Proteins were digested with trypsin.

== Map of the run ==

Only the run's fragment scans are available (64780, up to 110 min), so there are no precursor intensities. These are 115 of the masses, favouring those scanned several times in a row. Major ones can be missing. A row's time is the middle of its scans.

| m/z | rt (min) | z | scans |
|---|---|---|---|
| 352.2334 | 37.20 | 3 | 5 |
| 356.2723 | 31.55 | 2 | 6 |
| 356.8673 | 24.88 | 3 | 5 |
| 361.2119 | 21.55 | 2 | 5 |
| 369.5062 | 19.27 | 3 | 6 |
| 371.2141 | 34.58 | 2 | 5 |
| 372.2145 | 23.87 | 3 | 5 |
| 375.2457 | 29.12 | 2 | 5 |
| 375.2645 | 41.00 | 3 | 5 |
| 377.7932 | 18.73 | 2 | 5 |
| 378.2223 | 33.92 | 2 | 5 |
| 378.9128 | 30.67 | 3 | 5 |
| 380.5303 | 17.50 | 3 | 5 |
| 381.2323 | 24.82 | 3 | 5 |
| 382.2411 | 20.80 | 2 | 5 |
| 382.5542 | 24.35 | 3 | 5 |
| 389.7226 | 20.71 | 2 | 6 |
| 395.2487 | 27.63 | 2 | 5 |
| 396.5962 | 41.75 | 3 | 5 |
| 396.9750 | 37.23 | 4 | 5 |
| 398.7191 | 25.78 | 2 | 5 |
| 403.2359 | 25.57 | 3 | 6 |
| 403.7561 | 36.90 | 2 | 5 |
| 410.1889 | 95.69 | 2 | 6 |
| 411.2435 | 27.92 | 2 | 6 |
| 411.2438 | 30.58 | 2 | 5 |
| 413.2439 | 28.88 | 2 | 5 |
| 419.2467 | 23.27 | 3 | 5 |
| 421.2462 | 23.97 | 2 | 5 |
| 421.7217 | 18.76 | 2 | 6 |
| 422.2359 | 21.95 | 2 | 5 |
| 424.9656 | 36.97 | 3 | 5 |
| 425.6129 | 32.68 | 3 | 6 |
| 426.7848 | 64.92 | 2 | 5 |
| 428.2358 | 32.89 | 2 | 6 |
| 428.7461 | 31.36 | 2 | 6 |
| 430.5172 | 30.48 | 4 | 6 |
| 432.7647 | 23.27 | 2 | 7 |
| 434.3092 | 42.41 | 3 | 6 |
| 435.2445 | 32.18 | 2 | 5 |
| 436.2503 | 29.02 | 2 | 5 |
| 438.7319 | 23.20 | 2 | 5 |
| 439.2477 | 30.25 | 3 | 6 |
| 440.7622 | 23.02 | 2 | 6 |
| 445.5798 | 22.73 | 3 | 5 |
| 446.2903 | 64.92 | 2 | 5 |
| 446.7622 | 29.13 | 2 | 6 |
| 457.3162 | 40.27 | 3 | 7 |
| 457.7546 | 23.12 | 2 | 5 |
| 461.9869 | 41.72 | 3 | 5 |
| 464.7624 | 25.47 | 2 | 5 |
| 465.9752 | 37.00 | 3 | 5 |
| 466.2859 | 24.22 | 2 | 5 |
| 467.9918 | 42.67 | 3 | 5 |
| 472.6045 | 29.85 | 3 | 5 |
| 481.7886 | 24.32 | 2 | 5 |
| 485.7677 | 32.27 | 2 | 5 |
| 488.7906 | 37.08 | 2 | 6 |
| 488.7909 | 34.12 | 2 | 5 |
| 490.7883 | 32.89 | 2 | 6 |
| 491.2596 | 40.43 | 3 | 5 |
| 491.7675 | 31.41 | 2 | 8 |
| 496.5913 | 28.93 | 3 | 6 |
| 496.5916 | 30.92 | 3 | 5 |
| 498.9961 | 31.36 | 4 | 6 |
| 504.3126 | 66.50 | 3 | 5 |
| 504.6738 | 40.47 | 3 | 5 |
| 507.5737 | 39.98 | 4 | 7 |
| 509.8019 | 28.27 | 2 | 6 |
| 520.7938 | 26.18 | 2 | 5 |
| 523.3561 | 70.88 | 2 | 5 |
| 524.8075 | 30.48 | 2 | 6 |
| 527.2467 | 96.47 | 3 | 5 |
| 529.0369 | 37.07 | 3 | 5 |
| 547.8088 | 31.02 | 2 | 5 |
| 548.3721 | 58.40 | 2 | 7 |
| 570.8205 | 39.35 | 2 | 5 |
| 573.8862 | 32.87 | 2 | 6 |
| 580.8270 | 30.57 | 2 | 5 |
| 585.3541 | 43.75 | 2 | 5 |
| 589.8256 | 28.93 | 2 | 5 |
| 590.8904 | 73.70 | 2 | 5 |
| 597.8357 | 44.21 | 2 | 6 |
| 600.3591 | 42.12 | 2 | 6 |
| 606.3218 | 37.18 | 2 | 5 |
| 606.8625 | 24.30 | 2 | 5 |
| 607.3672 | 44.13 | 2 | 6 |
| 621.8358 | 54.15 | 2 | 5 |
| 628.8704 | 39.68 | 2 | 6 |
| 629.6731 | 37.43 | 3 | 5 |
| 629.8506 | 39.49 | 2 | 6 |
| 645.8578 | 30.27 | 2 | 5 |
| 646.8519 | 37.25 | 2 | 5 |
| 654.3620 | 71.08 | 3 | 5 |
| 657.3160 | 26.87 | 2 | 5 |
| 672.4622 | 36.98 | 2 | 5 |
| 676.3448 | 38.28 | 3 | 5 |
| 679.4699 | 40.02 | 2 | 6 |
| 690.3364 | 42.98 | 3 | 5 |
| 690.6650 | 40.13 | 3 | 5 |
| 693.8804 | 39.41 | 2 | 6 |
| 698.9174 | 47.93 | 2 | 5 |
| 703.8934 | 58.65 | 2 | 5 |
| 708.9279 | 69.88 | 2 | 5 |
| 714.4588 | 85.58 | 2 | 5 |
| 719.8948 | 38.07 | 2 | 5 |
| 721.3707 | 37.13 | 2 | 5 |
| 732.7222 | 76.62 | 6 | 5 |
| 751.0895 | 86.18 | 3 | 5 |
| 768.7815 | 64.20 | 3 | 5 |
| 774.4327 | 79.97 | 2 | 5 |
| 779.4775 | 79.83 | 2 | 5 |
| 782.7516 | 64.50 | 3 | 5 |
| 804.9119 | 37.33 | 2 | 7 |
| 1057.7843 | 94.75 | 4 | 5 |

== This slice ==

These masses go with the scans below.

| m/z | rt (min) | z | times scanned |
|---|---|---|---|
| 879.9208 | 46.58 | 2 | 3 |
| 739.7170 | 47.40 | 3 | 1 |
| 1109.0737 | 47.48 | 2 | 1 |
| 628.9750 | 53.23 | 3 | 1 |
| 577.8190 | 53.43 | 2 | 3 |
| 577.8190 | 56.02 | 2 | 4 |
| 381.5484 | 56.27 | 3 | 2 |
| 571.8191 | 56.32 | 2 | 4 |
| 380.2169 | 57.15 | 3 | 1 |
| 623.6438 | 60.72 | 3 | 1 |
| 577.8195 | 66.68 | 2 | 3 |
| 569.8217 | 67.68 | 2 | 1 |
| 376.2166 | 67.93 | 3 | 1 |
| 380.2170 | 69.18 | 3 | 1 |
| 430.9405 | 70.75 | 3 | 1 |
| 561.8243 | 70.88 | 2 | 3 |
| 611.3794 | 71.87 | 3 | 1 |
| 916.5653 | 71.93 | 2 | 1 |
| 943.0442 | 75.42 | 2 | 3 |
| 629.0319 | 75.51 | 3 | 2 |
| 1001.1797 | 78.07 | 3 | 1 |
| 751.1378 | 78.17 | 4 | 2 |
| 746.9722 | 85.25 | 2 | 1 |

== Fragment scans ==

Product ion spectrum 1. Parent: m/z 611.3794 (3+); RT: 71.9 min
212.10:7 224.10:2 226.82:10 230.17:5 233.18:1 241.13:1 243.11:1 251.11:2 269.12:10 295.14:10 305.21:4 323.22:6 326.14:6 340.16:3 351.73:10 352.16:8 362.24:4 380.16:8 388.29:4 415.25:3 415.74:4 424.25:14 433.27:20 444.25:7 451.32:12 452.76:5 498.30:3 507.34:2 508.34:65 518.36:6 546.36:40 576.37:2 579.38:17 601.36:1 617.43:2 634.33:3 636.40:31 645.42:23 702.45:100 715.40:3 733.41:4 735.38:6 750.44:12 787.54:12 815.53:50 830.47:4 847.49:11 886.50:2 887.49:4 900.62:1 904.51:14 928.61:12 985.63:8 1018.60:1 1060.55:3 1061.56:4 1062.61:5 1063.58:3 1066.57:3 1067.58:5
Best candidate: (+304.21)-GAIVGIIGPNGAGK(+304.21) (99%)
Ion assignments:
212.10 7 internal PN
224.10 2 none
226.82 10 none
230.17 5 none
233.18 1 none
241.13 1 none
243.11 1 internal NGA
251.11 2 none
269.12 10 internal GPN
295.14 10 none
305.21 4 cleaved tag
323.22 6 none
326.14 6 internal GPNG
340.16 3 internal PNGA
351.73 10 none
352.16 8 none
362.24 4 b1+
380.16 8 none
388.29 4 none
415.25 3 none
415.74 4 y6-NH3++
424.25 14 y6++
433.27 20 b2+
444.25 7 y7-NH3++
451.32 12 y1+
452.76 5 y7++
498.30 3 none
507.34 2 none
508.34 65 y2+
518.36 6 a3+
546.36 40 b3+
576.37 2 none
579.38 17 y3+
601.36 1 none
617.43 2 a4+
634.33 3 none
636.40 31 y4+
645.42 23 b4+
702.45 100 b5+
715.40 3 none
733.41 4 y5-NH3+
735.38 6 none
750.44 12 y5+
787.54 12 a6+
815.53 50 b6+
830.47 4 y6-NH3+
847.49 11 y6+
886.50 2 none
887.49 4 y7-NH3+
900.62 1 a7+
904.51 14 y7+
928.61 12 b7+
985.63 8 b8+
1018.60 1 none
1060.55 3 none
1061.56 4 none
1062.61 5 none
1063.58 3 none
1066.57 3 none
1067.58 5 none

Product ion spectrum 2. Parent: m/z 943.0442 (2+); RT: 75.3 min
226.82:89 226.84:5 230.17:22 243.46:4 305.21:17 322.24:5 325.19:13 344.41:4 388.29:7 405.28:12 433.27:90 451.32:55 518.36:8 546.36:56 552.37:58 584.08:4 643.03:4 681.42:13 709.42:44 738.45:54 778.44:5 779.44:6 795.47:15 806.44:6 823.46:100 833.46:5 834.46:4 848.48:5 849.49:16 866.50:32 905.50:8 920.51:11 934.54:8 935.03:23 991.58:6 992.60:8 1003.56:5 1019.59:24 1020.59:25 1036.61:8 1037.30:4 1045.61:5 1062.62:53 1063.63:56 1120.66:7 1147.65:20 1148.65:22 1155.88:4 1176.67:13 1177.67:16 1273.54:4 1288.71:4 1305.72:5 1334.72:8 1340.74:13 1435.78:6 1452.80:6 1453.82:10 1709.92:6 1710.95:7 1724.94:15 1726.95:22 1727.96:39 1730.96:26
Best candidate: (+304.21)-QLYNPVQWTK(+304.21) (99%)
Ion assignments:
226.82 89 none
226.84 5 none
230.17 22 none
243.46 4 none
305.21 17 cleaved tag
322.24 5 none
325.19 13 internal PVQ
344.41 4 none
388.29 7 none
405.28 12 a1+
433.27 90 b1+
451.32 55 y1+
518.36 8 a2+
546.36 56 b2+
552.37 58 y2+
584.08 4 none
643.03 4 none
681.42 13 a3+
709.42 44 b3+
738.45 54 y3+
778.44 5 none
779.44 6 none
795.47 15 a4+
806.44 6 b4-NH3+
823.46 100 b4+
833.46 5 none
834.46 4 none
848.48 5 none
849.49 16 none
866.50 32 y4+
905.50 8 none
920.51 11 b5+
934.54 8 precursor-NH3++
935.03 23 none
991.58 6 a6+
992.60 8 none
1003.56 5 none
1019.59 24 b6+
1020.59 25 b6+ 13C
1036.61 8 none
1037.30 4 none
1045.61 5 none
1062.62 53 y6+
1063.63 56 y6+ 13C
1120.66 7 none
1147.65 20 b7+
1148.65 22 b7+ 13C
1155.88 4 none
1176.67 13 y7+
1177.67 16 y7+ 13C
1273.54 4 none
1288.71 4 none
1305.72 5 none
1334.72 8 none
1340.74 13 none
1435.78 6 y9-NH3+
1452.80 6 y9+
1453.82 10 y9+ 13C
1709.92 6 none
1710.95 7 none
1724.94 15 none
1726.95 22 none
1727.96 39 none
1730.96 26 none

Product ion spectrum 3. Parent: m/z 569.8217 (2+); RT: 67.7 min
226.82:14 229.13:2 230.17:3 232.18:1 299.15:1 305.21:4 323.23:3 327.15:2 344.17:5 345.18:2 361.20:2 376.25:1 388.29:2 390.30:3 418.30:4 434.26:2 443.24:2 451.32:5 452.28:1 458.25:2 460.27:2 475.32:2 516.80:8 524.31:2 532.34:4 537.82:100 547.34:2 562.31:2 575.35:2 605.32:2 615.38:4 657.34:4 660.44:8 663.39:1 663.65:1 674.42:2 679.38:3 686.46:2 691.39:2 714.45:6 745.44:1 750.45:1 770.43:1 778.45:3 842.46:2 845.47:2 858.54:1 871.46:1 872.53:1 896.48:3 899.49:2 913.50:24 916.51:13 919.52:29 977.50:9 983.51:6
Best candidate: (+304.21)-LGGM(+15.99)VWR (90%)
Ion assignments:
226.82 14 none
229.13 2 none
230.17 3 none
232.18 1 none
299.15 1 none
305.21 4 cleaved tag
323.23 3 none
327.15 2 none
344.17 5 y2-NH3+
345.18 2 none
361.20 2 y2+
376.25 1 none
388.29 2 none
390.30 3 a1+
418.30 4 b1+
434.26 2 none
443.24 2 y3-NH3+
451.32 5 none
452.28 1 none
458.25 2 none
460.27 2 y3+
475.32 2 b2+
516.80 8 none
524.31 2 none
532.34 4 b3+
537.82 100 precursor-CH4SO++
547.34 2 none
562.31 2 none
575.35 2 none
605.32 2 none
615.38 4 b4-CH4SO+
657.34 4 y6-CH4SO+
660.44 8 none
663.39 1 none
663.65 1 none
674.42 2 none
679.38 3 b4+
686.46 2 none
691.39 2 none
714.45 6 b5-CH4SO+
745.44 1 none
750.45 1 a5+
770.43 1 none
778.45 3 b5+
842.46 2 none
845.47 2 none
858.54 1 none
871.46 1 none
872.53 1 none
896.48 3 none
899.49 2 none
913.50 24 none
916.51 13 none
919.52 29 none
977.50 9 none
983.51 6 none

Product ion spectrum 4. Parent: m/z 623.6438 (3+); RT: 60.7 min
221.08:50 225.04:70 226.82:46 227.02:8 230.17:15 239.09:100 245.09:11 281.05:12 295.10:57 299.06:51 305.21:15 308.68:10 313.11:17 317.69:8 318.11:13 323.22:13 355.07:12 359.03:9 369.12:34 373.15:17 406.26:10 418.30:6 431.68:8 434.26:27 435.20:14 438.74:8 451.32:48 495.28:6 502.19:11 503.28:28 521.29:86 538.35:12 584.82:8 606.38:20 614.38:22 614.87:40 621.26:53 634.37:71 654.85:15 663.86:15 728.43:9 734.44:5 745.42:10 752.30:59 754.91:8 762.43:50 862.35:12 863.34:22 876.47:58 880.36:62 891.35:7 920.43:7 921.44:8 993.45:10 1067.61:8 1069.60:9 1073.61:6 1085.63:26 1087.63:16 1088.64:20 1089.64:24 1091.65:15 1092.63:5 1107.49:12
Best candidate: (+304.21)-ESLQNIQMGEMER (99%)
Ion assignments:
221.08 50 none
225.04 70 none
226.82 46 none
227.02 8 none
230.17 15 none
239.09 100 none
245.09 11 none
281.05 12 none
295.10 57 none
299.06 51 none
305.21 15 cleaved tag
308.68 10 none
313.11 17 none
317.69 8 none
318.11 13 internal MGE
323.22 13 none
355.07 12 none
359.03 9 none
369.12 34 none
373.15 17 none
406.26 10 a1+
418.30 6 none
431.68 8 y7-H2O++
434.26 27 b1+
435.20 14 y3+
438.74 8 none
451.32 48 none
495.28 6 none
502.19 11 none
503.28 28 b2-H2O+
521.29 86 b2+
538.35 12 none
584.82 8 none
606.38 20 a3+
614.38 22 none
614.87 40 none
621.26 53 y5+
634.37 71 b3+
654.85 15 none
663.86 15 none
728.43 9 none
734.44 5 a4+
745.42 10 none
752.30 59 y6+
754.91 8 none
762.43 50 b4+
862.35 12 y7-H2O+
863.34 22 y7-NH3+
876.47 58 b5+
880.36 62 y7+
891.35 7 none
920.43 7 none
921.44 8 none
993.45 10 y8+
1067.61 8 none
1069.60 9 none
1073.61 6 none
1085.63 26 none
1087.63 16 none
1088.64 20 none
1089.64 24 none
1091.65 15 none
1092.63 5 none
1107.49 12 y9+

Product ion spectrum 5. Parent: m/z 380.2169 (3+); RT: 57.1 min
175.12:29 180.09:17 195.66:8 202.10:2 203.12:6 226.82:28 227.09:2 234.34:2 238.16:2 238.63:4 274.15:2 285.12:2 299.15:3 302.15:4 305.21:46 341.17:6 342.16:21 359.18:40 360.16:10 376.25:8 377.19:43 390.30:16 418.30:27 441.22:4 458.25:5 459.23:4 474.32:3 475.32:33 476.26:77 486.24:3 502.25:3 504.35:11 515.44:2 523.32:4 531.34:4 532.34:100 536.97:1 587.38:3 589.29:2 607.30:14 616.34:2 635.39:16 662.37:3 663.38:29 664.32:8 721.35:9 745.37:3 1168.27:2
The same neutral mass as scan 3, in a different charge state, but 11 min earlier. A modification may sit on another residue here, which would move the fragments between the two sites. Shared peaks include scan 3's b1+, b2+ and b3+.
Best candidate: (+304.21)-LGGMVW(+15.99)R (90%)
Ion assignments:
175.12 29 y1+
180.09 17 none
195.66 8 none
202.10 2 none
203.12 6 none
226.82 28 none
227.09 2 none
234.34 2 none
238.16 2 none
238.63 4 y3++
274.15 2 internal VW(+15.99)-CO
285.12 2 none
299.15 3 none
302.15 4 internal VW(+15.99)
305.21 46 cleaved tag
341.17 6 none
342.16 21 none
359.18 40 y2-H2O+
360.16 10 y2-NH3+
376.25 8 none
377.19 43 y2+
390.30 16 a1+
418.30 27 b1+
441.22 4 none
458.25 5 y3-H2O+
459.23 4 y3-NH3+
474.32 3 none
475.32 33 b2+
476.26 77 y3+
486.24 3 none
502.25 3 none
504.35 11 a3+
515.44 2 none
523.32 4 none
531.34 4 none
532.34 100 b3+
536.97 1 none
587.38 3 none
589.29 2 y4-H2O+
607.30 14 y4+
616.34 2 none
635.39 16 a4+
662.37 3 none
663.38 29 b4+
664.32 8 y5+
721.35 9 y6+
745.37 3 none
1168.27 2 none

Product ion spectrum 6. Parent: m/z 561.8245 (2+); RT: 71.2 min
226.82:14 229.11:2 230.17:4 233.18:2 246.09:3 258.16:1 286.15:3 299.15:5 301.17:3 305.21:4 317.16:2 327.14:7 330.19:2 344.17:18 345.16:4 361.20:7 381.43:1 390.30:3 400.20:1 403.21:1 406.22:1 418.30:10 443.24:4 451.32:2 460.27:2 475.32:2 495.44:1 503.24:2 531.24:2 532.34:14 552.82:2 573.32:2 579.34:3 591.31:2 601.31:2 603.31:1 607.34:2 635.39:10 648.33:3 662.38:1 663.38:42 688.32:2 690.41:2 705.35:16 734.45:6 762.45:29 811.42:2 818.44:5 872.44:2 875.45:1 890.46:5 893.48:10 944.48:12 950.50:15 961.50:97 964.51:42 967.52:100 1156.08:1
Against scan 3, this peptide measures about 15.99 Da lighter. Shared peaks include that scan's b1+, b2+, b3+, y2+ and y3+. Moved by the same mass: that scan's b4+ to 663.38, b5+ to 762.45.
Best candidate: (+304.21)-LGGMVWR (99%)
Ion assignments:
226.82 14 none
229.11 2 none
230.17 4 none
233.18 2 none
246.09 3 internal GGM
258.16 1 none
286.15 3 none
299.15 5 none
301.17 3 none
305.21 4 cleaved tag
317.16 2 none
327.14 7 none
330.19 2 none
344.17 18 y2-NH3+
345.16 4 internal GGMV
361.20 7 y2+
381.43 1 none
390.30 3 a1+
400.20 1 none
403.21 1 none
406.22 1 none
418.30 10 b1+
443.24 4 y3-NH3+
451.32 2 none
460.27 2 y3+
475.32 2 b2+
495.44 1 none
503.24 2 none
531.24 2 none
532.34 14 b3+
552.82 2 precursor-H2O++
573.32 2 none
579.34 3 none
591.31 2 y4+
601.31 2 none
603.31 1 none
607.34 2 none
635.39 10 a4+
648.33 3 y5+
662.38 1 none
663.38 42 b4+
688.32 2 y6-NH3+
690.41 2 none
705.35 16 y6+
734.45 6 a5+
762.45 29 b5+
811.42 2 none
818.44 5 none
872.44 2 none
875.45 1 none
890.46 5 none
893.48 10 none
944.48 12 none
950.50 15 none
961.50 97 none
964.51 42 none
967.52 100 none
1156.08 1 none

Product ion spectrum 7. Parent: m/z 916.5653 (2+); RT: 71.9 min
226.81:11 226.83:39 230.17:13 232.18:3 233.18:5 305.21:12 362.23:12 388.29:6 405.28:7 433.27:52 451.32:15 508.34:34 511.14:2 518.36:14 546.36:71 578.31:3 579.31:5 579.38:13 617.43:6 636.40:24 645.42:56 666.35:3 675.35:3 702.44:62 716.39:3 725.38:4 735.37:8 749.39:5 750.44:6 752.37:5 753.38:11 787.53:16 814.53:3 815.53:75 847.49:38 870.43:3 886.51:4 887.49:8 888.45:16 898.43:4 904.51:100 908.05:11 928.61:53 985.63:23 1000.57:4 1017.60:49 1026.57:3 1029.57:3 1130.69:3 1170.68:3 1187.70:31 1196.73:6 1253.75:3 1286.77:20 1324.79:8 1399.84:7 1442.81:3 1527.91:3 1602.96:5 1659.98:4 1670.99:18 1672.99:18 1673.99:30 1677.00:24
The same neutral mass as scan 1, in a different charge state and at about the same time. Recurring here: scan 1's b8+, y1+, y2+, y3+, y4+, y5+, y6+ and y7+.
Best candidate: (+304.21)-GAIVGIIGPNGAGK(+304.21) (99%)
Ion assignments:
226.81 11 none
226.83 39 none
230.17 13 none
232.18 3 none
233.18 5 none
305.21 12 cleaved tag
362.23 12 b1+
388.29 6 none
405.28 7 a2+
433.27 52 b2+
451.32 15 y1+
508.34 34 y2+
511.14 2 none
518.36 14 a3+
546.36 71 b3+
578.31 3 none
579.31 5 none
579.38 13 y3+
617.43 6 a4+
636.40 24 y4+
645.42 56 b4+
666.35 3 none
675.35 3 none
702.44 62 b5+
716.39 3 none
725.38 4 none
735.37 8 none
749.39 5 none
750.44 6 y5+
752.37 5 none
753.38 11 none
787.53 16 a6+
814.53 3 none
815.53 75 b6+
847.49 38 y6+
870.43 3 none
886.51 4 none
887.49 8 y7-NH3+
888.45 16 none
898.43 4 none
904.51 100 y7+
908.05 11 precursor-NH3++
928.61 53 b7+
985.63 23 b8+
1000.57 4 y8-NH3+
1017.60 49 y8+
1026.57 3 none
1029.57 3 none
1130.69 3 y9+
1170.68 3 y10-NH3+
1187.70 31 y10+
1196.73 6 b10+
1253.75 3 b11+
1286.77 20 y11+
1324.79 8 b12+
1399.84 7 y12+
1442.81 3 none
1527.91 3 none
1602.96 5 none
1659.98 4 none
1670.99 18 none
1672.99 18 none
1673.99 30 none
1677.00 24 none

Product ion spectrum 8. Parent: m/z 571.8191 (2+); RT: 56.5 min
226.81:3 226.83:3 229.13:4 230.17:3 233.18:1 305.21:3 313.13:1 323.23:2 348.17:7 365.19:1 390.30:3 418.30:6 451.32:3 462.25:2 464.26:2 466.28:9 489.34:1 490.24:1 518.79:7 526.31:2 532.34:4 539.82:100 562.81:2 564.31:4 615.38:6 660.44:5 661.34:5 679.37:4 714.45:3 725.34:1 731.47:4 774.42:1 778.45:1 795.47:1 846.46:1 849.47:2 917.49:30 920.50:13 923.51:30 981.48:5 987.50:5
Best candidate: (+304.21)-LGGM(+15.99)VW(+3.99)R (40%); or something unlisted (60%)
Ion assignments:
226.81 3 none
226.83 3 none
229.13 4 none
230.17 3 none
233.18 1 none
305.21 3 cleaved tag
313.13 1 none
323.23 2 none
348.17 7 y2-NH3+
365.19 1 y2+
390.30 3 a1+
418.30 6 b1+
451.32 3 none
462.25 2 none
464.26 2 y3+
466.28 9 none
489.34 1 none
490.24 1 none
518.79 7 none
526.31 2 none
532.34 4 b3+
539.82 100 precursor-CH4SO++
562.81 2 precursor-H2O++
564.31 4 none
615.38 6 b4-CH4SO+
660.44 5 none
661.34 5 y6-CH4SO+
679.37 4 b4+
714.45 3 b5-CH4SO+
725.34 1 y6+
731.47 4 none
774.42 1 none
778.45 1 b5+
795.47 1 none
846.46 1 none
849.47 2 none
917.49 30 none
920.50 13 none
923.51 30 none
981.48 5 none
987.50 5 none

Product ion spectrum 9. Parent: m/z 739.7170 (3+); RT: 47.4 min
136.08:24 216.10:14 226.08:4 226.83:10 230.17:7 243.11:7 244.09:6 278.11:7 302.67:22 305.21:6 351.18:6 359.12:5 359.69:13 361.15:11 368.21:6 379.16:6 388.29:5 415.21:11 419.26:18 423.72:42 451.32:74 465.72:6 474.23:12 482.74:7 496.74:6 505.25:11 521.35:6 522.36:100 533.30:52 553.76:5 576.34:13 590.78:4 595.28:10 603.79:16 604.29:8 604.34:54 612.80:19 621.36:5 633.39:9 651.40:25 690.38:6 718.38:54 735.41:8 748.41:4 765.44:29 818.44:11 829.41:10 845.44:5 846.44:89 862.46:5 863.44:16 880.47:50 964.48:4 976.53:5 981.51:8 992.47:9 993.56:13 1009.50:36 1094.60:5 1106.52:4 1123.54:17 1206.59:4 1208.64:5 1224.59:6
Best candidate: (+304.21)-NNANQYNTLDNEAK(+304.21) (99%)
Ion assignments:
136.08 24 Imm-Y
216.10 14 internal NT
226.08 4 internal NE-H2O
226.83 10 none
230.17 7 none
243.11 7 internal NQ
244.09 6 internal NE
278.11 7 internal YN
302.67 22 none
305.21 6 cleaved tag
351.18 6 none
359.12 5 internal DNE
359.69 13 none
361.15 11 internal YNT-H2O
368.21 6 none
379.16 6 internal YNT
388.29 5 none
415.21 11 none
419.26 18 b1+
423.72 42 none
451.32 74 y1+
465.72 6 none
474.23 12 none
482.74 7 none
496.74 6 none
505.25 11 none
521.35 6 none
522.36 100 y2+
533.30 52 b2+
553.76 5 none
576.34 13 a3+
590.78 4 none
595.28 10 none
603.79 16 none
604.29 8 none
604.34 54 b3+
612.80 19 none
621.36 5 none
633.39 9 y3-H2O+
651.40 25 y3+
690.38 6 a4+
718.38 54 b4+
735.41 8 none
748.41 4 y4-NH3+
765.44 29 y4+
818.44 11 a5+
829.41 10 b5-NH3+
845.44 5 none
846.44 89 b5+
862.46 5 y5-H2O+
863.44 16 y5-NH3+
880.47 50 y5+
964.48 4 none
976.53 5 y6-NH3+
981.51 8 a6+
992.47 9 b6-NH3+
993.56 13 y6+
1009.50 36 b6+
1094.60 5 y7+
1106.52 4 b7-NH3+
1123.54 17 b7+
1206.59 4 b8-H2O+
1208.64 5 y8+
1224.59 6 b8+

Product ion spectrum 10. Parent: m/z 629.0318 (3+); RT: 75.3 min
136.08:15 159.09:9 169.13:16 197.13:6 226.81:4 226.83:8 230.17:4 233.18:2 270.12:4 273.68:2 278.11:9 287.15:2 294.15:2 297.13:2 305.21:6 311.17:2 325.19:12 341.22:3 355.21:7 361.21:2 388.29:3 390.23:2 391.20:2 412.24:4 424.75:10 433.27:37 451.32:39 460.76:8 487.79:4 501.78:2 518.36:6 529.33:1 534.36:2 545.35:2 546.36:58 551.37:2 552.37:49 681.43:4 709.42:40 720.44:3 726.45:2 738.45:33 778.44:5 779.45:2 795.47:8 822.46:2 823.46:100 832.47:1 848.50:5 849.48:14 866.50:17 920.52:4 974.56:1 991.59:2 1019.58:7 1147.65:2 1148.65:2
The same neutral mass as scan 2, at another charge and at about the same time. The peaks in common include scan 2's b4+, b5+, b6+, b7+, y1+, y2+, y3+ and y4+.
Best candidate: (+304.21)-QLYNPVQWTK(+304.21) (99%)
Ion assignments:
136.08 15 Imm-Y
159.09 9 Imm-W
169.13 16 internal PV-CO
197.13 6 internal PV
226.81 4 none
226.83 8 none
230.17 4 none
233.18 2 none
270.12 4 none
273.68 2 none
278.11 9 internal YN
287.15 2 none
294.15 2 none
297.13 2 none
305.21 6 cleaved tag
311.17 2 internal NPV
325.19 12 internal PVQ
341.22 3 none
355.21 7 none
361.21 2 y3-NH3++
388.29 3 none
390.23 2 none
391.20 2 internal LYN
412.24 4 none
424.75 10 y4-H2O++
433.27 37 b1+
451.32 39 y1+
460.76 8 none
487.79 4 none
501.78 2 none
518.36 6 a2+
529.33 1 b2-NH3+
534.36 2 y2-H2O+
545.35 2 none
546.36 58 b2+
551.37 2 none
552.37 49 y2+
681.43 4 a3+
709.42 40 b3+
720.44 3 y3-H2O+
726.45 2 none
738.45 33 y3+
778.44 5 none
779.45 2 none
795.47 8 a4+
822.46 2 none
823.46 100 b4+
832.47 1 none
848.50 5 y4-H2O+
849.48 14 y4-NH3+
866.50 17 y4+
920.52 4 b5+
974.56 1 none
991.59 2 a6+
1019.58 7 b6+
1147.65 2 b7+
1148.65 2 b7+ 13C

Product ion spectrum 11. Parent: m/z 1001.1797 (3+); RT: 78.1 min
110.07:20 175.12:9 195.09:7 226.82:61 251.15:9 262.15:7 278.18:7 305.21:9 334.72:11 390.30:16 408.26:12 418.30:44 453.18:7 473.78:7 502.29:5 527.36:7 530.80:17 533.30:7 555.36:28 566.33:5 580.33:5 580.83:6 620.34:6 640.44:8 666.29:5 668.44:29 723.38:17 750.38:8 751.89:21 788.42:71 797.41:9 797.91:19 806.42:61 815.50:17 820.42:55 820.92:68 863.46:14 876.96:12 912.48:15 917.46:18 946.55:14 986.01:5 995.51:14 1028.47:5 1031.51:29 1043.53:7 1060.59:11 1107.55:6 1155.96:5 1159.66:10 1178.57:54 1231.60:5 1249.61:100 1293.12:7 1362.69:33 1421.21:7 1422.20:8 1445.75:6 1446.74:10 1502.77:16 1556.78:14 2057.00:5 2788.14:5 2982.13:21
Best candidate: (+304.21)-IHLFMGGVGNDGHIAFNEPASSLASR (99%)
Ion assignments:
110.07 20 Imm-H
175.12 9 y1+
195.09 7 internal GH
226.82 61 none
251.15 9 internal HL
262.15 7 y2+
278.18 7 b2++
305.21 9 cleaved tag
334.72 11 b3++
390.30 16 a1+
408.26 12 b4++
418.30 44 b1+
453.18 7 none
473.78 7 b5++
502.29 5 b6++
527.36 7 a2+
530.80 17 b7++
533.30 7 y5+
555.36 28 b2+
566.33 5 none
580.33 5 b8++
580.83 6 b8++ 13C
620.34 6 y6+
640.44 8 a3+
666.29 5 none
668.44 29 b3+
723.38 17 b11++
750.38 8 y14++
751.89 21 b12++
788.42 71 y8+
797.41 9 none
797.91 19 none
806.42 61 none
815.50 17 b4+
820.42 55 b13++
820.92 68 b13++ 13C
863.46 14 none
876.96 12 b14++
912.48 15 b15++
917.46 18 y9+
946.55 14 b5+
986.01 5 b16++
995.51 14 precursor-NH3+++
1028.47 5 none
1031.51 29 y10+
1043.53 7 none
1060.59 11 b7+
1107.55 6 b18++
1155.96 5 none
1159.66 10 b8+
1178.57 54 y11+
1231.60 5 y12-H2O+
1249.61 100 y12+
1293.12 7 none
1362.69 33 y13+
1421.21 7 none
1422.20 8 none
1445.75 6 b11+
1446.74 10 none
1502.77 16 b12+
1556.78 14 y15+
2057.00 5 none
2788.14 5 none
2982.13 21 none

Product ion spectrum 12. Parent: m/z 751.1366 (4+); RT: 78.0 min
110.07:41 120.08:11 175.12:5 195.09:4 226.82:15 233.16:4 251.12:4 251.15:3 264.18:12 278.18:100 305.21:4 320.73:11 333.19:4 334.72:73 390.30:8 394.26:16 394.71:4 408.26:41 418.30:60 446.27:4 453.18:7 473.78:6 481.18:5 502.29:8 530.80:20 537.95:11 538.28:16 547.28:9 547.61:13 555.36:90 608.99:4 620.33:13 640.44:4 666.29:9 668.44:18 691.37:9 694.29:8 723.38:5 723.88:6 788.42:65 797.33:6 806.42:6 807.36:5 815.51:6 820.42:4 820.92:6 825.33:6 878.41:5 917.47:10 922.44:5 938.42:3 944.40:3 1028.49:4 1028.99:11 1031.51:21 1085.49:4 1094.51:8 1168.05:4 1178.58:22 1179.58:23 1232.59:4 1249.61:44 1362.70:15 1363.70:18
The same neutral mass as scan 11, at another charge and at about the same time. Recurring here: scan 11's y1+, y6+, y8+, y9+, y10+, y11+, y12+ and y13+.
Best candidate: (+304.21)-IHLFMGGVGNDGHIAFNEPASSLASR (99%)
Ion assignments:
110.07 41 Imm-H
120.08 11 Imm-F
175.12 5 y1+
195.09 4 internal GH
226.82 15 none
233.16 4 none
251.12 4 none
251.15 3 internal HL
264.18 12 none
278.18 100 b2++
305.21 4 cleaved tag
320.73 11 none
333.19 4 y3+
334.72 73 b3++
390.30 8 a1+
394.26 16 none
394.71 4 y8++
408.26 41 b4++
418.30 60 b1+
446.27 4 y4+
453.18 7 none
473.78 6 b5++
481.18 5 none
502.29 8 b6++
530.80 20 b7++
537.95 11 none
538.28 16 none
547.28 9 b13+++
547.61 13 b13+++ 13C
555.36 90 b2+
608.99 4 none
620.33 13 y6+
640.44 4 a3+
666.29 9 none
668.44 18 b3+
691.37 9 y7+
694.29 8 none
723.38 5 b11++
723.88 6 b11++ 13C
788.42 65 y8+
797.33 6 none
806.42 6 none
807.36 5 none
815.51 6 b4+
820.42 4 b13++
820.92 6 b13++ 13C
825.33 6 none
878.41 5 none
917.47 10 y9+
922.44 5 none
938.42 3 none
944.40 3 none
1028.49 4 y21++
1028.99 11 none
1031.51 21 y10+
1085.49 4 y22-NH3++
1094.51 8 none
1168.05 4 none
1178.58 22 y11+
1179.58 23 y11+ 13C
1232.59 4 y12-NH3+
1249.61 44 y12+
1362.70 15 y13+
1363.70 18 y13+ 13C

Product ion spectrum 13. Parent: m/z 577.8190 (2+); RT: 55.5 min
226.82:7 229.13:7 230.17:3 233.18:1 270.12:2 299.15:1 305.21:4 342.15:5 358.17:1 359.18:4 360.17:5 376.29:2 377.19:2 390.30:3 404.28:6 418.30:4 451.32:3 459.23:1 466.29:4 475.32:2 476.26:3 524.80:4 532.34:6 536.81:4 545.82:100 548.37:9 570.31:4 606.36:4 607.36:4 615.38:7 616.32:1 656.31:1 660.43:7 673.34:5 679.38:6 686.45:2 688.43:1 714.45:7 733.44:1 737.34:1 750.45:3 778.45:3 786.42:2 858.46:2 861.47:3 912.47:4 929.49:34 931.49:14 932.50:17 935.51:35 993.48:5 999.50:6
Best candidate: (+304.21)-LGGM(+15.99)VW(+15.99)R (40%); or something unlisted (60%)
Ion assignments:
226.82 7 none
229.13 7 none
230.17 3 none
233.18 1 none
270.12 2 none
299.15 1 none
305.21 4 cleaved tag
342.15 5 none
358.17 1 none
359.18 4 y2-H2O+
360.17 5 y2-NH3+
376.29 2 none
377.19 2 y2+
390.30 3 a1+
404.28 6 none
418.30 4 b1+
451.32 3 none
459.23 1 y3-NH3+
466.29 4 none
475.32 2 b2+
476.26 3 y3+
524.80 4 none
532.34 6 b3+
536.81 4 none
545.82 100 precursor-CH4SO++
548.37 9 none
570.31 4 none
606.36 4 none
607.36 4 none
615.38 7 b4-CH4SO+
616.32 1 y5-CH4SO+
656.31 1 none
660.43 7 none
673.34 5 y6-CH4SO+
679.38 6 b4+
686.45 2 none
688.43 1 none
714.45 7 b5-CH4SO+
733.44 1 none
737.34 1 y6+
750.45 3 a5+
778.45 3 b5+
786.42 2 none
858.46 2 none
861.47 3 none
912.47 4 none
929.49 34 none
931.49 14 none
932.50 17 none
935.51 35 none
993.48 5 none
999.50 6 none

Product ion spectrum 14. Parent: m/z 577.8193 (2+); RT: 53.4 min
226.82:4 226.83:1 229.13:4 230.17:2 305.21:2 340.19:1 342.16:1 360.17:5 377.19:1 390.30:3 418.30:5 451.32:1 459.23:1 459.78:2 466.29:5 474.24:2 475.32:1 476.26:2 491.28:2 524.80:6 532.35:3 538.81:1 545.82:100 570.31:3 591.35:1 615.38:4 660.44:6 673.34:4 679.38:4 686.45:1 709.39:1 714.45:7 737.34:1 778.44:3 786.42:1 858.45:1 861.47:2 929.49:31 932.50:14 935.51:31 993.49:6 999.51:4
Best candidate: (+304.21)-LGGM(+15.99)VW(+15.99)R (40%); or something unlisted (60%)
Ion assignments:
226.82 4 none
226.83 1 none
229.13 4 none
230.17 2 none
305.21 2 cleaved tag
340.19 1 none
342.16 1 none
360.17 5 y2-NH3+
377.19 1 y2+
390.30 3 a1+
418.30 5 b1+
451.32 1 none
459.23 1 y3-NH3+
459.78 2 none
466.29 5 none
474.24 2 none
475.32 1 b2+
476.26 2 y3+
491.28 2 none
524.80 6 none
532.35 3 b3+
538.81 1 none
545.82 100 precursor-CH4SO++
570.31 3 none
591.35 1 none
615.38 4 b4-CH4SO+
660.44 6 none
673.34 4 y6-CH4SO+
679.38 4 b4+
686.45 1 none
709.39 1 none
714.45 7 b5-CH4SO+
737.34 1 y6+
778.44 3 b5+
786.42 1 none
858.45 1 none
861.47 2 none
929.49 31 none
932.50 14 none
935.51 31 none
993.49 6 none
999.51 4 none

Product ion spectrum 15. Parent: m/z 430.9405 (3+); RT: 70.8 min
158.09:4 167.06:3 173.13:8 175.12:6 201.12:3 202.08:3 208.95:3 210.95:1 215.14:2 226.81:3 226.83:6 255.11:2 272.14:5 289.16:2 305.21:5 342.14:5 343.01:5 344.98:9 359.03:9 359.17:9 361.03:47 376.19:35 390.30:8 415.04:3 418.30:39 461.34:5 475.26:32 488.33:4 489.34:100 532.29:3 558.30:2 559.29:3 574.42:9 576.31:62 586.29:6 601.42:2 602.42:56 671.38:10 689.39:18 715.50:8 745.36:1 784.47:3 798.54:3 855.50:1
Best candidate: (+304.21)-IAILTVSNR (99%)
Ion assignments:
158.09 4 y1-NH3+
167.06 3 none
173.13 8 internal TV-CO
175.12 6 y1+
201.12 3 internal TV
202.08 3 internal SN
208.95 3 none
210.95 1 none
215.14 2 internal LT
226.81 3 none
226.83 6 none
255.11 2 none
272.14 5 y2-NH3+
289.16 2 y2+
305.21 5 cleaved tag
342.14 5 none
343.01 5 none
344.98 9 none
359.03 9 none
359.17 9 y3-NH3+
361.03 47 none
376.19 35 y3+
390.30 8 a1+
415.04 3 none
418.30 39 b1+
461.34 5 a2+
475.26 32 y4+
488.33 4 none
489.34 100 b2+
532.29 3 none
558.30 2 y5-H2O+
559.29 3 y5-NH3+
574.42 9 a3+
576.31 62 y5+
586.29 6 none
601.42 2 none
602.42 56 b3+
671.38 10 y6-H2O+
689.39 18 y6+
715.50 8 b4+
745.36 1 none
784.47 3 y7-H2O+
798.54 3 b5-H2O+
855.50 1 y8-H2O+

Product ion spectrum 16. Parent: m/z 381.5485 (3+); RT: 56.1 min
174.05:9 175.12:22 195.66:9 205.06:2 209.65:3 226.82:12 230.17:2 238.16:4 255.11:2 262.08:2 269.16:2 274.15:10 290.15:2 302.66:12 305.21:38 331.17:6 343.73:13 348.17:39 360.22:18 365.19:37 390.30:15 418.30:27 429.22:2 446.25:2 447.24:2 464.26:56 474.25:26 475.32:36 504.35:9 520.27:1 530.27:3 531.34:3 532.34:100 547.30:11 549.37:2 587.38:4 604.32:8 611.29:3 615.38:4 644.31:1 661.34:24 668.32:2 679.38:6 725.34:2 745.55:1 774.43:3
Against scan 5, this peptide measures about 3.99 Da heavier. The peaks in common include that scan's b1+, b2+, b3+ and y1+. Moved by the same mass: scan 5's y4+ to 611.29, y5+ to 668.32, y6+ to 725.34.
Best candidate: (+304.21)-LGGM(+15.99)VW(+3.99)R (90%)
Ion assignments:
174.05 9 none
175.12 22 y1+
195.66 9 none
205.06 2 internal GM(+15.99)
209.65 3 none
226.82 12 none
230.17 2 none
238.16 4 none
255.11 2 none
262.08 2 internal GGM(+15.99)
269.16 2 none
274.15 10 none
290.15 2 internal VW(+3.99)
302.66 12 none
305.21 38 cleaved tag
331.17 6 none
343.73 13 none
348.17 39 y2-NH3+
360.22 18 precursor-CH4SO+++
365.19 37 y2+
390.30 15 a1+
418.30 27 b1+
429.22 2 none
446.25 2 y3-H2O+
447.24 2 y3-NH3+
464.26 56 y3+
474.25 26 none
475.32 36 b2+
504.35 9 a3+
520.27 1 none
530.27 3 none
531.34 3 none
532.34 100 b3+
547.30 11 y4-CH4SO+
549.37 2 none
587.38 4 none
604.32 8 y5-CH4SO+
611.29 3 y4+
615.38 4 b4-CH4SO+
644.31 1 none
661.34 24 y6-CH4SO+
668.32 2 y5+
679.38 6 b4+
725.34 2 y6+
745.55 1 none
774.43 3 none

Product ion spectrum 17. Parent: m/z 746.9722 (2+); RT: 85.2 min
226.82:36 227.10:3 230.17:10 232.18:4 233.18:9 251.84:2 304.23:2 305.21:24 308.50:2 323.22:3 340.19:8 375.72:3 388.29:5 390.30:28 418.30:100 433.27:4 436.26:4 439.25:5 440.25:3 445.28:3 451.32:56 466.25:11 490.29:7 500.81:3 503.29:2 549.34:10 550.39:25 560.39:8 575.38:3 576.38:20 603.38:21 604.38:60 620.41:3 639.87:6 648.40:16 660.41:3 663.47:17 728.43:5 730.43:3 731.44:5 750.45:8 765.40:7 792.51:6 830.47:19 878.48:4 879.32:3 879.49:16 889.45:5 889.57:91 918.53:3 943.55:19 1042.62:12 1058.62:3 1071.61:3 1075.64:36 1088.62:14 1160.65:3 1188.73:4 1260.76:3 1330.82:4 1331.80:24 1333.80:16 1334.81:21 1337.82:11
Best candidate: (+304.21)-LWPELVK(+304.21) (99%)
Ion assignments:
226.82 36 none
227.10 3 internal PE
230.17 10 none
232.18 4 none
233.18 9 none
251.84 2 none
304.23 2 none
305.21 24 cleaved tag
308.50 2 none
323.22 3 none
340.19 8 internal PEL
375.72 3 none
388.29 5 none
390.30 28 a1+
418.30 100 b1+
433.27 4 none
436.26 4 none
439.25 5 internal PELV
440.25 3 none
445.28 3 y5++
451.32 56 y1+
466.25 11 none
490.29 7 none
500.81 3 none
503.29 2 none
549.34 10 none
550.39 25 y2+
560.39 8 none
575.38 3 none
576.38 20 a2+
603.38 21 none
604.38 60 b2+
620.41 3 none
639.87 6 none
648.40 16 none
660.41 3 none
663.47 17 y3+
728.43 5 none
730.43 3 none
731.44 5 none
750.45 8 none
765.40 7 none
792.51 6 y4+
830.47 19 b4+
878.48 4 none
879.32 3 none
879.49 16 none
889.45 5 none
889.57 91 y5+
918.53 3 none
943.55 19 b5+
1042.62 12 b6+
1058.62 3 y6-NH3+
1071.61 3 none
1075.64 36 y6+
1088.62 14 none
1160.65 3 none
1188.73 4 none
1260.76 3 none
1330.82 4 none
1331.80 24 none
1333.80 16 none
1334.81 21 none
1337.82 11 none

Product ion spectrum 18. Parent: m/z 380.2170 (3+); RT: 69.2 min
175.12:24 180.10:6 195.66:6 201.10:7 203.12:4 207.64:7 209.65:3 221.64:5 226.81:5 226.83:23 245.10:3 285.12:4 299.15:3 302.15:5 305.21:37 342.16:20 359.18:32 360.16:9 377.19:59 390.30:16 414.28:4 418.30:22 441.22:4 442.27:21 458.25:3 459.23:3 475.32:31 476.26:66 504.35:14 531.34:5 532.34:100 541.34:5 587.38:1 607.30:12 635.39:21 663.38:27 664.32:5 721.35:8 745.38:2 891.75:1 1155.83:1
Same precursor as scan 5, but 12 min later. Shared peaks include scan 5's b3+, b4+, y1+, y2+, y3+, y4+, y5+ and y6+.
Best candidate: (+304.21)-LGGMVW(+15.99)R (90%)
Ion assignments:
175.12 24 y1+
180.10 6 none
195.66 6 none
201.10 7 none
203.12 4 none
207.64 7 none
209.65 3 none
221.64 5 none
226.81 5 none
226.83 23 none
245.10 3 none
285.12 4 none
299.15 3 none
302.15 5 internal VW(+15.99)
305.21 37 cleaved tag
342.16 20 none
359.18 32 y2-H2O+
360.16 9 y2-NH3+
377.19 59 y2+
390.30 16 a1+
414.28 4 none
418.30 22 b1+
441.22 4 none
442.27 21 none
458.25 3 y3-H2O+
459.23 3 y3-NH3+
475.32 31 b2+
476.26 66 y3+
504.35 14 a3+
531.34 5 none
532.34 100 b3+
541.34 5 none
587.38 1 none
607.30 12 y4+
635.39 21 a4+
663.38 27 b4+
664.32 5 y5+
721.35 8 y6+
745.38 2 none
891.75 1 none
1155.83 1 none

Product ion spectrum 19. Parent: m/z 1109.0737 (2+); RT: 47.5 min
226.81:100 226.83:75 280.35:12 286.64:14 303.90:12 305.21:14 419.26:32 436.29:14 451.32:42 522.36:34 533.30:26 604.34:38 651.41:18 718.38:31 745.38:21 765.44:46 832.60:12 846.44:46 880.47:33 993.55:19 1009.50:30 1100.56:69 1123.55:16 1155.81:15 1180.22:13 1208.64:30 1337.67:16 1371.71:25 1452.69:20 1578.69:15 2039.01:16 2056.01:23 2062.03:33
The same neutral mass as scan 9, in a different charge state and at about the same time. The peaks in common include scan 9's b7+, y1+, y2+, y3+, y4+, y5+, y6+ and y8+.
Best candidate: (+304.21)-NNANQYNTLDNEAK(+304.21) (99%)
Ion assignments:
226.81 100 none
226.83 75 none
280.35 12 none
286.64 14 none
303.90 12 none
305.21 14 cleaved tag
419.26 32 b1+
436.29 14 none
451.32 42 y1+
522.36 34 y2+
533.30 26 b2+
604.34 38 b3+
651.41 18 y3+
718.38 31 b4+
745.38 21 none
765.44 46 y4+
832.60 12 none
846.44 46 b5+
880.47 33 y5+
993.55 19 y6+
1009.50 30 b6+
1100.56 69 precursor-NH3++
1123.55 16 b7+
1155.81 15 none
1180.22 13 none
1208.64 30 y8+
1337.67 16 b9+
1371.71 25 y9+
1452.69 20 b10+
1578.69 15 none
2039.01 16 none
2056.01 23 none
2062.03 33 none

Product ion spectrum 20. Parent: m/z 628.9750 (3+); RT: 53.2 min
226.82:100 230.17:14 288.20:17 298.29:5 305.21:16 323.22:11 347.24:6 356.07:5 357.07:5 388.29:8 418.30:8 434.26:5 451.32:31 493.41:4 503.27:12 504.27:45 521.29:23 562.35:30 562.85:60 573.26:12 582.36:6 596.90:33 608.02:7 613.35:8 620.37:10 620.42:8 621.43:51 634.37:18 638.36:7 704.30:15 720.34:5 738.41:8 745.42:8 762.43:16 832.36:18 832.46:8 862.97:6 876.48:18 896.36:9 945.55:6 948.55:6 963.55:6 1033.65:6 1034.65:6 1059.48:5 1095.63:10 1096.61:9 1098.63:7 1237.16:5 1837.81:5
Against scan 4, this peptide measures about 15.99 Da heavier. Recurring here: scan 4's b1+, b2+, b3+, b4+ and b5+. Moved by the same mass: that scan's y7+ to 896.36.
Best candidate: (+304.21)-ESLQNIQM(+15.99)GEMER (65%); or (+304.21)-ESLQNIQMGEM(+15.99)ER (25%)
Positional isomers that this scan does not fully resolve.
Ion assignments (first sequence):
226.82 100 none
230.17 14 none
288.20 17 none
298.29 5 none
305.21 16 cleaved tag
323.22 11 none
347.24 6 none
356.07 5 none
357.07 5 none
388.29 8 none
418.30 8 none
434.26 5 b1+
451.32 31 none
493.41 4 none
503.27 12 b2-H2O+
504.27 45 none
521.29 23 b2+
562.35 30 none
562.85 60 none
573.26 12 none
582.36 6 none
596.90 33 none
608.02 7 none
613.35 8 none
620.37 10 none
620.42 8 none
621.43 51 none
634.37 18 b3+
638.36 7 none
704.30 15 y6-CH4SO+
720.34 5 none
738.41 8 none
745.42 8 none
762.43 16 b4+
832.36 18 y7-CH4SO+
832.46 8 none
862.97 6 none
876.48 18 b5+
896.36 9 y7+
945.55 6 none
948.55 6 none
963.55 6 none
1033.65 6 none
1034.65 6 none
1059.48 5 y9-CH4SO+
1095.63 10 none
1096.61 9 none
1098.63 7 none
1237.16 5 none
1837.81 5 none

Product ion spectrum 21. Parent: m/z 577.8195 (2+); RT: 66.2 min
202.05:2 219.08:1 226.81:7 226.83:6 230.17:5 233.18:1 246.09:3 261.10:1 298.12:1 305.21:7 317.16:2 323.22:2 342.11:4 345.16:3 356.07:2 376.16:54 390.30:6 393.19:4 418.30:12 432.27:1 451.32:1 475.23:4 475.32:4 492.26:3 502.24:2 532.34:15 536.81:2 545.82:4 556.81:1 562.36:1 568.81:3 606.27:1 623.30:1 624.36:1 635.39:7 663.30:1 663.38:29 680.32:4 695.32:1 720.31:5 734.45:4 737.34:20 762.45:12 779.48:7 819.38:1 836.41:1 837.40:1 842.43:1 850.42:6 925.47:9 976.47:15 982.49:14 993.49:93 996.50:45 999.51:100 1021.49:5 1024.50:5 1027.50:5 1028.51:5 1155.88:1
Compared with scan 6, this peptide measures about 31.99 Da heavier. Recurring here: scan 6's b1+, b2+, b3+, b4+ and b5+. Moved by the same mass: scan 6's y2+ to 393.19, y3+ to 492.26, y4+ to 623.30, y5+ to 680.32, y6+ to 737.34.
Best candidate: (+304.21)-LGGMVW(+31.99)R (90%)
Ion assignments:
202.05 2 none
219.08 1 none
226.81 7 none
226.83 6 none
230.17 5 none
233.18 1 none
246.09 3 internal GGM
261.10 1 none
298.12 1 none
305.21 7 cleaved tag
317.16 2 none
323.22 2 none
342.11 4 none
345.16 3 internal GGMV
356.07 2 none
376.16 54 y2-NH3+
390.30 6 a1+
393.19 4 y2+
418.30 12 b1+
432.27 1 none
451.32 1 none
475.23 4 y3-NH3+
475.32 4 b2+
492.26 3 y3+
502.24 2 none
532.34 15 b3+
536.81 2 none
545.82 4 none
556.81 1 none
562.36 1 none
568.81 3 precursor-H2O++
606.27 1 y4-NH3+
623.30 1 y4+
624.36 1 none
635.39 7 a4+
663.30 1 none
663.38 29 b4+
680.32 4 y5+
695.32 1 none
720.31 5 y6-NH3+
734.45 4 a5+
737.34 20 y6+
762.45 12 b5+
779.48 7 none
819.38 1 none
836.41 1 none
837.40 1 none
842.43 1 none
850.42 6 none
925.47 9 none
976.47 15 none
982.49 14 none
993.49 93 none
996.50 45 none
999.51 100 none
1021.49 5 none
1024.50 5 none
1027.50 5 none
1028.51 5 none
1155.88 1 none

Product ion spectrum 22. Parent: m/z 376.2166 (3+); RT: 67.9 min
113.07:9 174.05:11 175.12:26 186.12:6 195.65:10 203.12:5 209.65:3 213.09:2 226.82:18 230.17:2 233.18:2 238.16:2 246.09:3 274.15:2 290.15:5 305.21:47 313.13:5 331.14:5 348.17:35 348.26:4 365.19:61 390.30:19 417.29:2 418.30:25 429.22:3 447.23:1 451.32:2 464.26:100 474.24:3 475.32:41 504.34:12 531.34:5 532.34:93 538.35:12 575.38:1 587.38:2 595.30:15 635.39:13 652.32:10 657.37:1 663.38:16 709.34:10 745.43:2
Compared with scan 6, the neutral mass is about 3.99 Da heavier. The peaks in common include that scan's b1+, b2+, b3+ and b4+. Moved by the same mass: scan 6's y2+ to 365.19, y3+ to 464.26, y4+ to 595.30, y5+ to 652.32, y6+ to 709.34.
Best candidate: (+304.21)-LGGMVW(+3.99)R (90%)
Ion assignments:
113.07 9 none
174.05 11 none
175.12 26 y1+
186.12 6 none
195.65 10 none
203.12 5 none
209.65 3 none
213.09 2 none
226.82 18 none
230.17 2 none
233.18 2 none
238.16 2 none
246.09 3 internal GGM
274.15 2 none
290.15 5 internal VW(+3.99)
305.21 47 cleaved tag
313.13 5 none
331.14 5 none
348.17 35 y2-NH3+
348.26 4 none
365.19 61 y2+
390.30 19 a1+
417.29 2 none
418.30 25 b1+
429.22 3 none
447.23 1 y3-NH3+
451.32 2 none
464.26 100 y3+
474.24 3 none
475.32 41 b2+
504.34 12 a3+
531.34 5 none
532.34 93 b3+
538.35 12 none
575.38 1 none
587.38 2 none
595.30 15 y4+
635.39 13 a4+
652.32 10 y5+
657.37 1 none
663.38 16 b4+
709.34 10 y6+
745.43 2 none

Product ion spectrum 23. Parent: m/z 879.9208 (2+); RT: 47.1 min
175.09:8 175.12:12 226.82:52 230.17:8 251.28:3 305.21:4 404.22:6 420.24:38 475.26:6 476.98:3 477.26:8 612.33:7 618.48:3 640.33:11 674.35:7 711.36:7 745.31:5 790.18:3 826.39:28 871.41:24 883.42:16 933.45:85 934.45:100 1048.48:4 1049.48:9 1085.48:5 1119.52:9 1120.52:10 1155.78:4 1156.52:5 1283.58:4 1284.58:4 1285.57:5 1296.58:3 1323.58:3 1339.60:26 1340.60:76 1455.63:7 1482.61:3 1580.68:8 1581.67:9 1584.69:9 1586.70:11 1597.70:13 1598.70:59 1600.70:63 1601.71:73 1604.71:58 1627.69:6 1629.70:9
Best candidate: none found

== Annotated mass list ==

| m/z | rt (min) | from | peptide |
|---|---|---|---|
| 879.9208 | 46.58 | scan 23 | unknown |
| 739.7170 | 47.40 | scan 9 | (+304.21)-NNANQYNTLDNEAK(+304.21) |
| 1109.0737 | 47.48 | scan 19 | (+304.21)-NNANQYNTLDNEAK(+304.21) |
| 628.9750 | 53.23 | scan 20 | (+304.21)-ESLQNIQM(+15.99)GEMER (site uncertain) |
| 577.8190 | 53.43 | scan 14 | (+304.21)-LGGM(+15.99)VW(+15.99)R (only a guess) |
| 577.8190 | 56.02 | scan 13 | (+304.21)-LGGM(+15.99)VW(+15.99)R (only a guess) |
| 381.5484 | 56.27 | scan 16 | (+304.21)-LGGM(+15.99)VW(+3.99)R |
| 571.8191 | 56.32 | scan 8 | (+304.21)-LGGM(+15.99)VW(+3.99)R (only a guess) |
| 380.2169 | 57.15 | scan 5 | (+304.21)-LGGMVW(+15.99)R |
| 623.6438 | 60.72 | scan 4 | (+304.21)-ESLQNIQMGEMER |
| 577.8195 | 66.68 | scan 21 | (+304.21)-LGGMVW(+31.99)R |
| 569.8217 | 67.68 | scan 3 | (+304.21)-LGGM(+15.99)VWR |
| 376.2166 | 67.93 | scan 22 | (+304.21)-LGGMVW(+3.99)R |
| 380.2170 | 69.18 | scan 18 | (+304.21)-LGGMVW(+15.99)R |
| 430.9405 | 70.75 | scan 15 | (+304.21)-IAILTVSNR |
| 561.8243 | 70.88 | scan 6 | (+304.21)-LGGMVWR |
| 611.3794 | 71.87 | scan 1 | (+304.21)-GAIVGIIGPNGAGK(+304.21) |
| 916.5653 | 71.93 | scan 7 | (+304.21)-GAIVGIIGPNGAGK(+304.21) |
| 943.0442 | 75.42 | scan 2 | (+304.21)-QLYNPVQWTK(+304.21) |
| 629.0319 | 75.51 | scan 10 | (+304.21)-QLYNPVQWTK(+304.21) |
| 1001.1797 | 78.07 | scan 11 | (+304.21)-IHLFMGGVGNDGHIAFNEPASSLASR |
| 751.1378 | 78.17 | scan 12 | (+304.21)-IHLFMGGVGNDGHIAFNEPASSLASR |
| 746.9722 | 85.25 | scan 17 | (+304.21)-LWPELVK(+304.21) |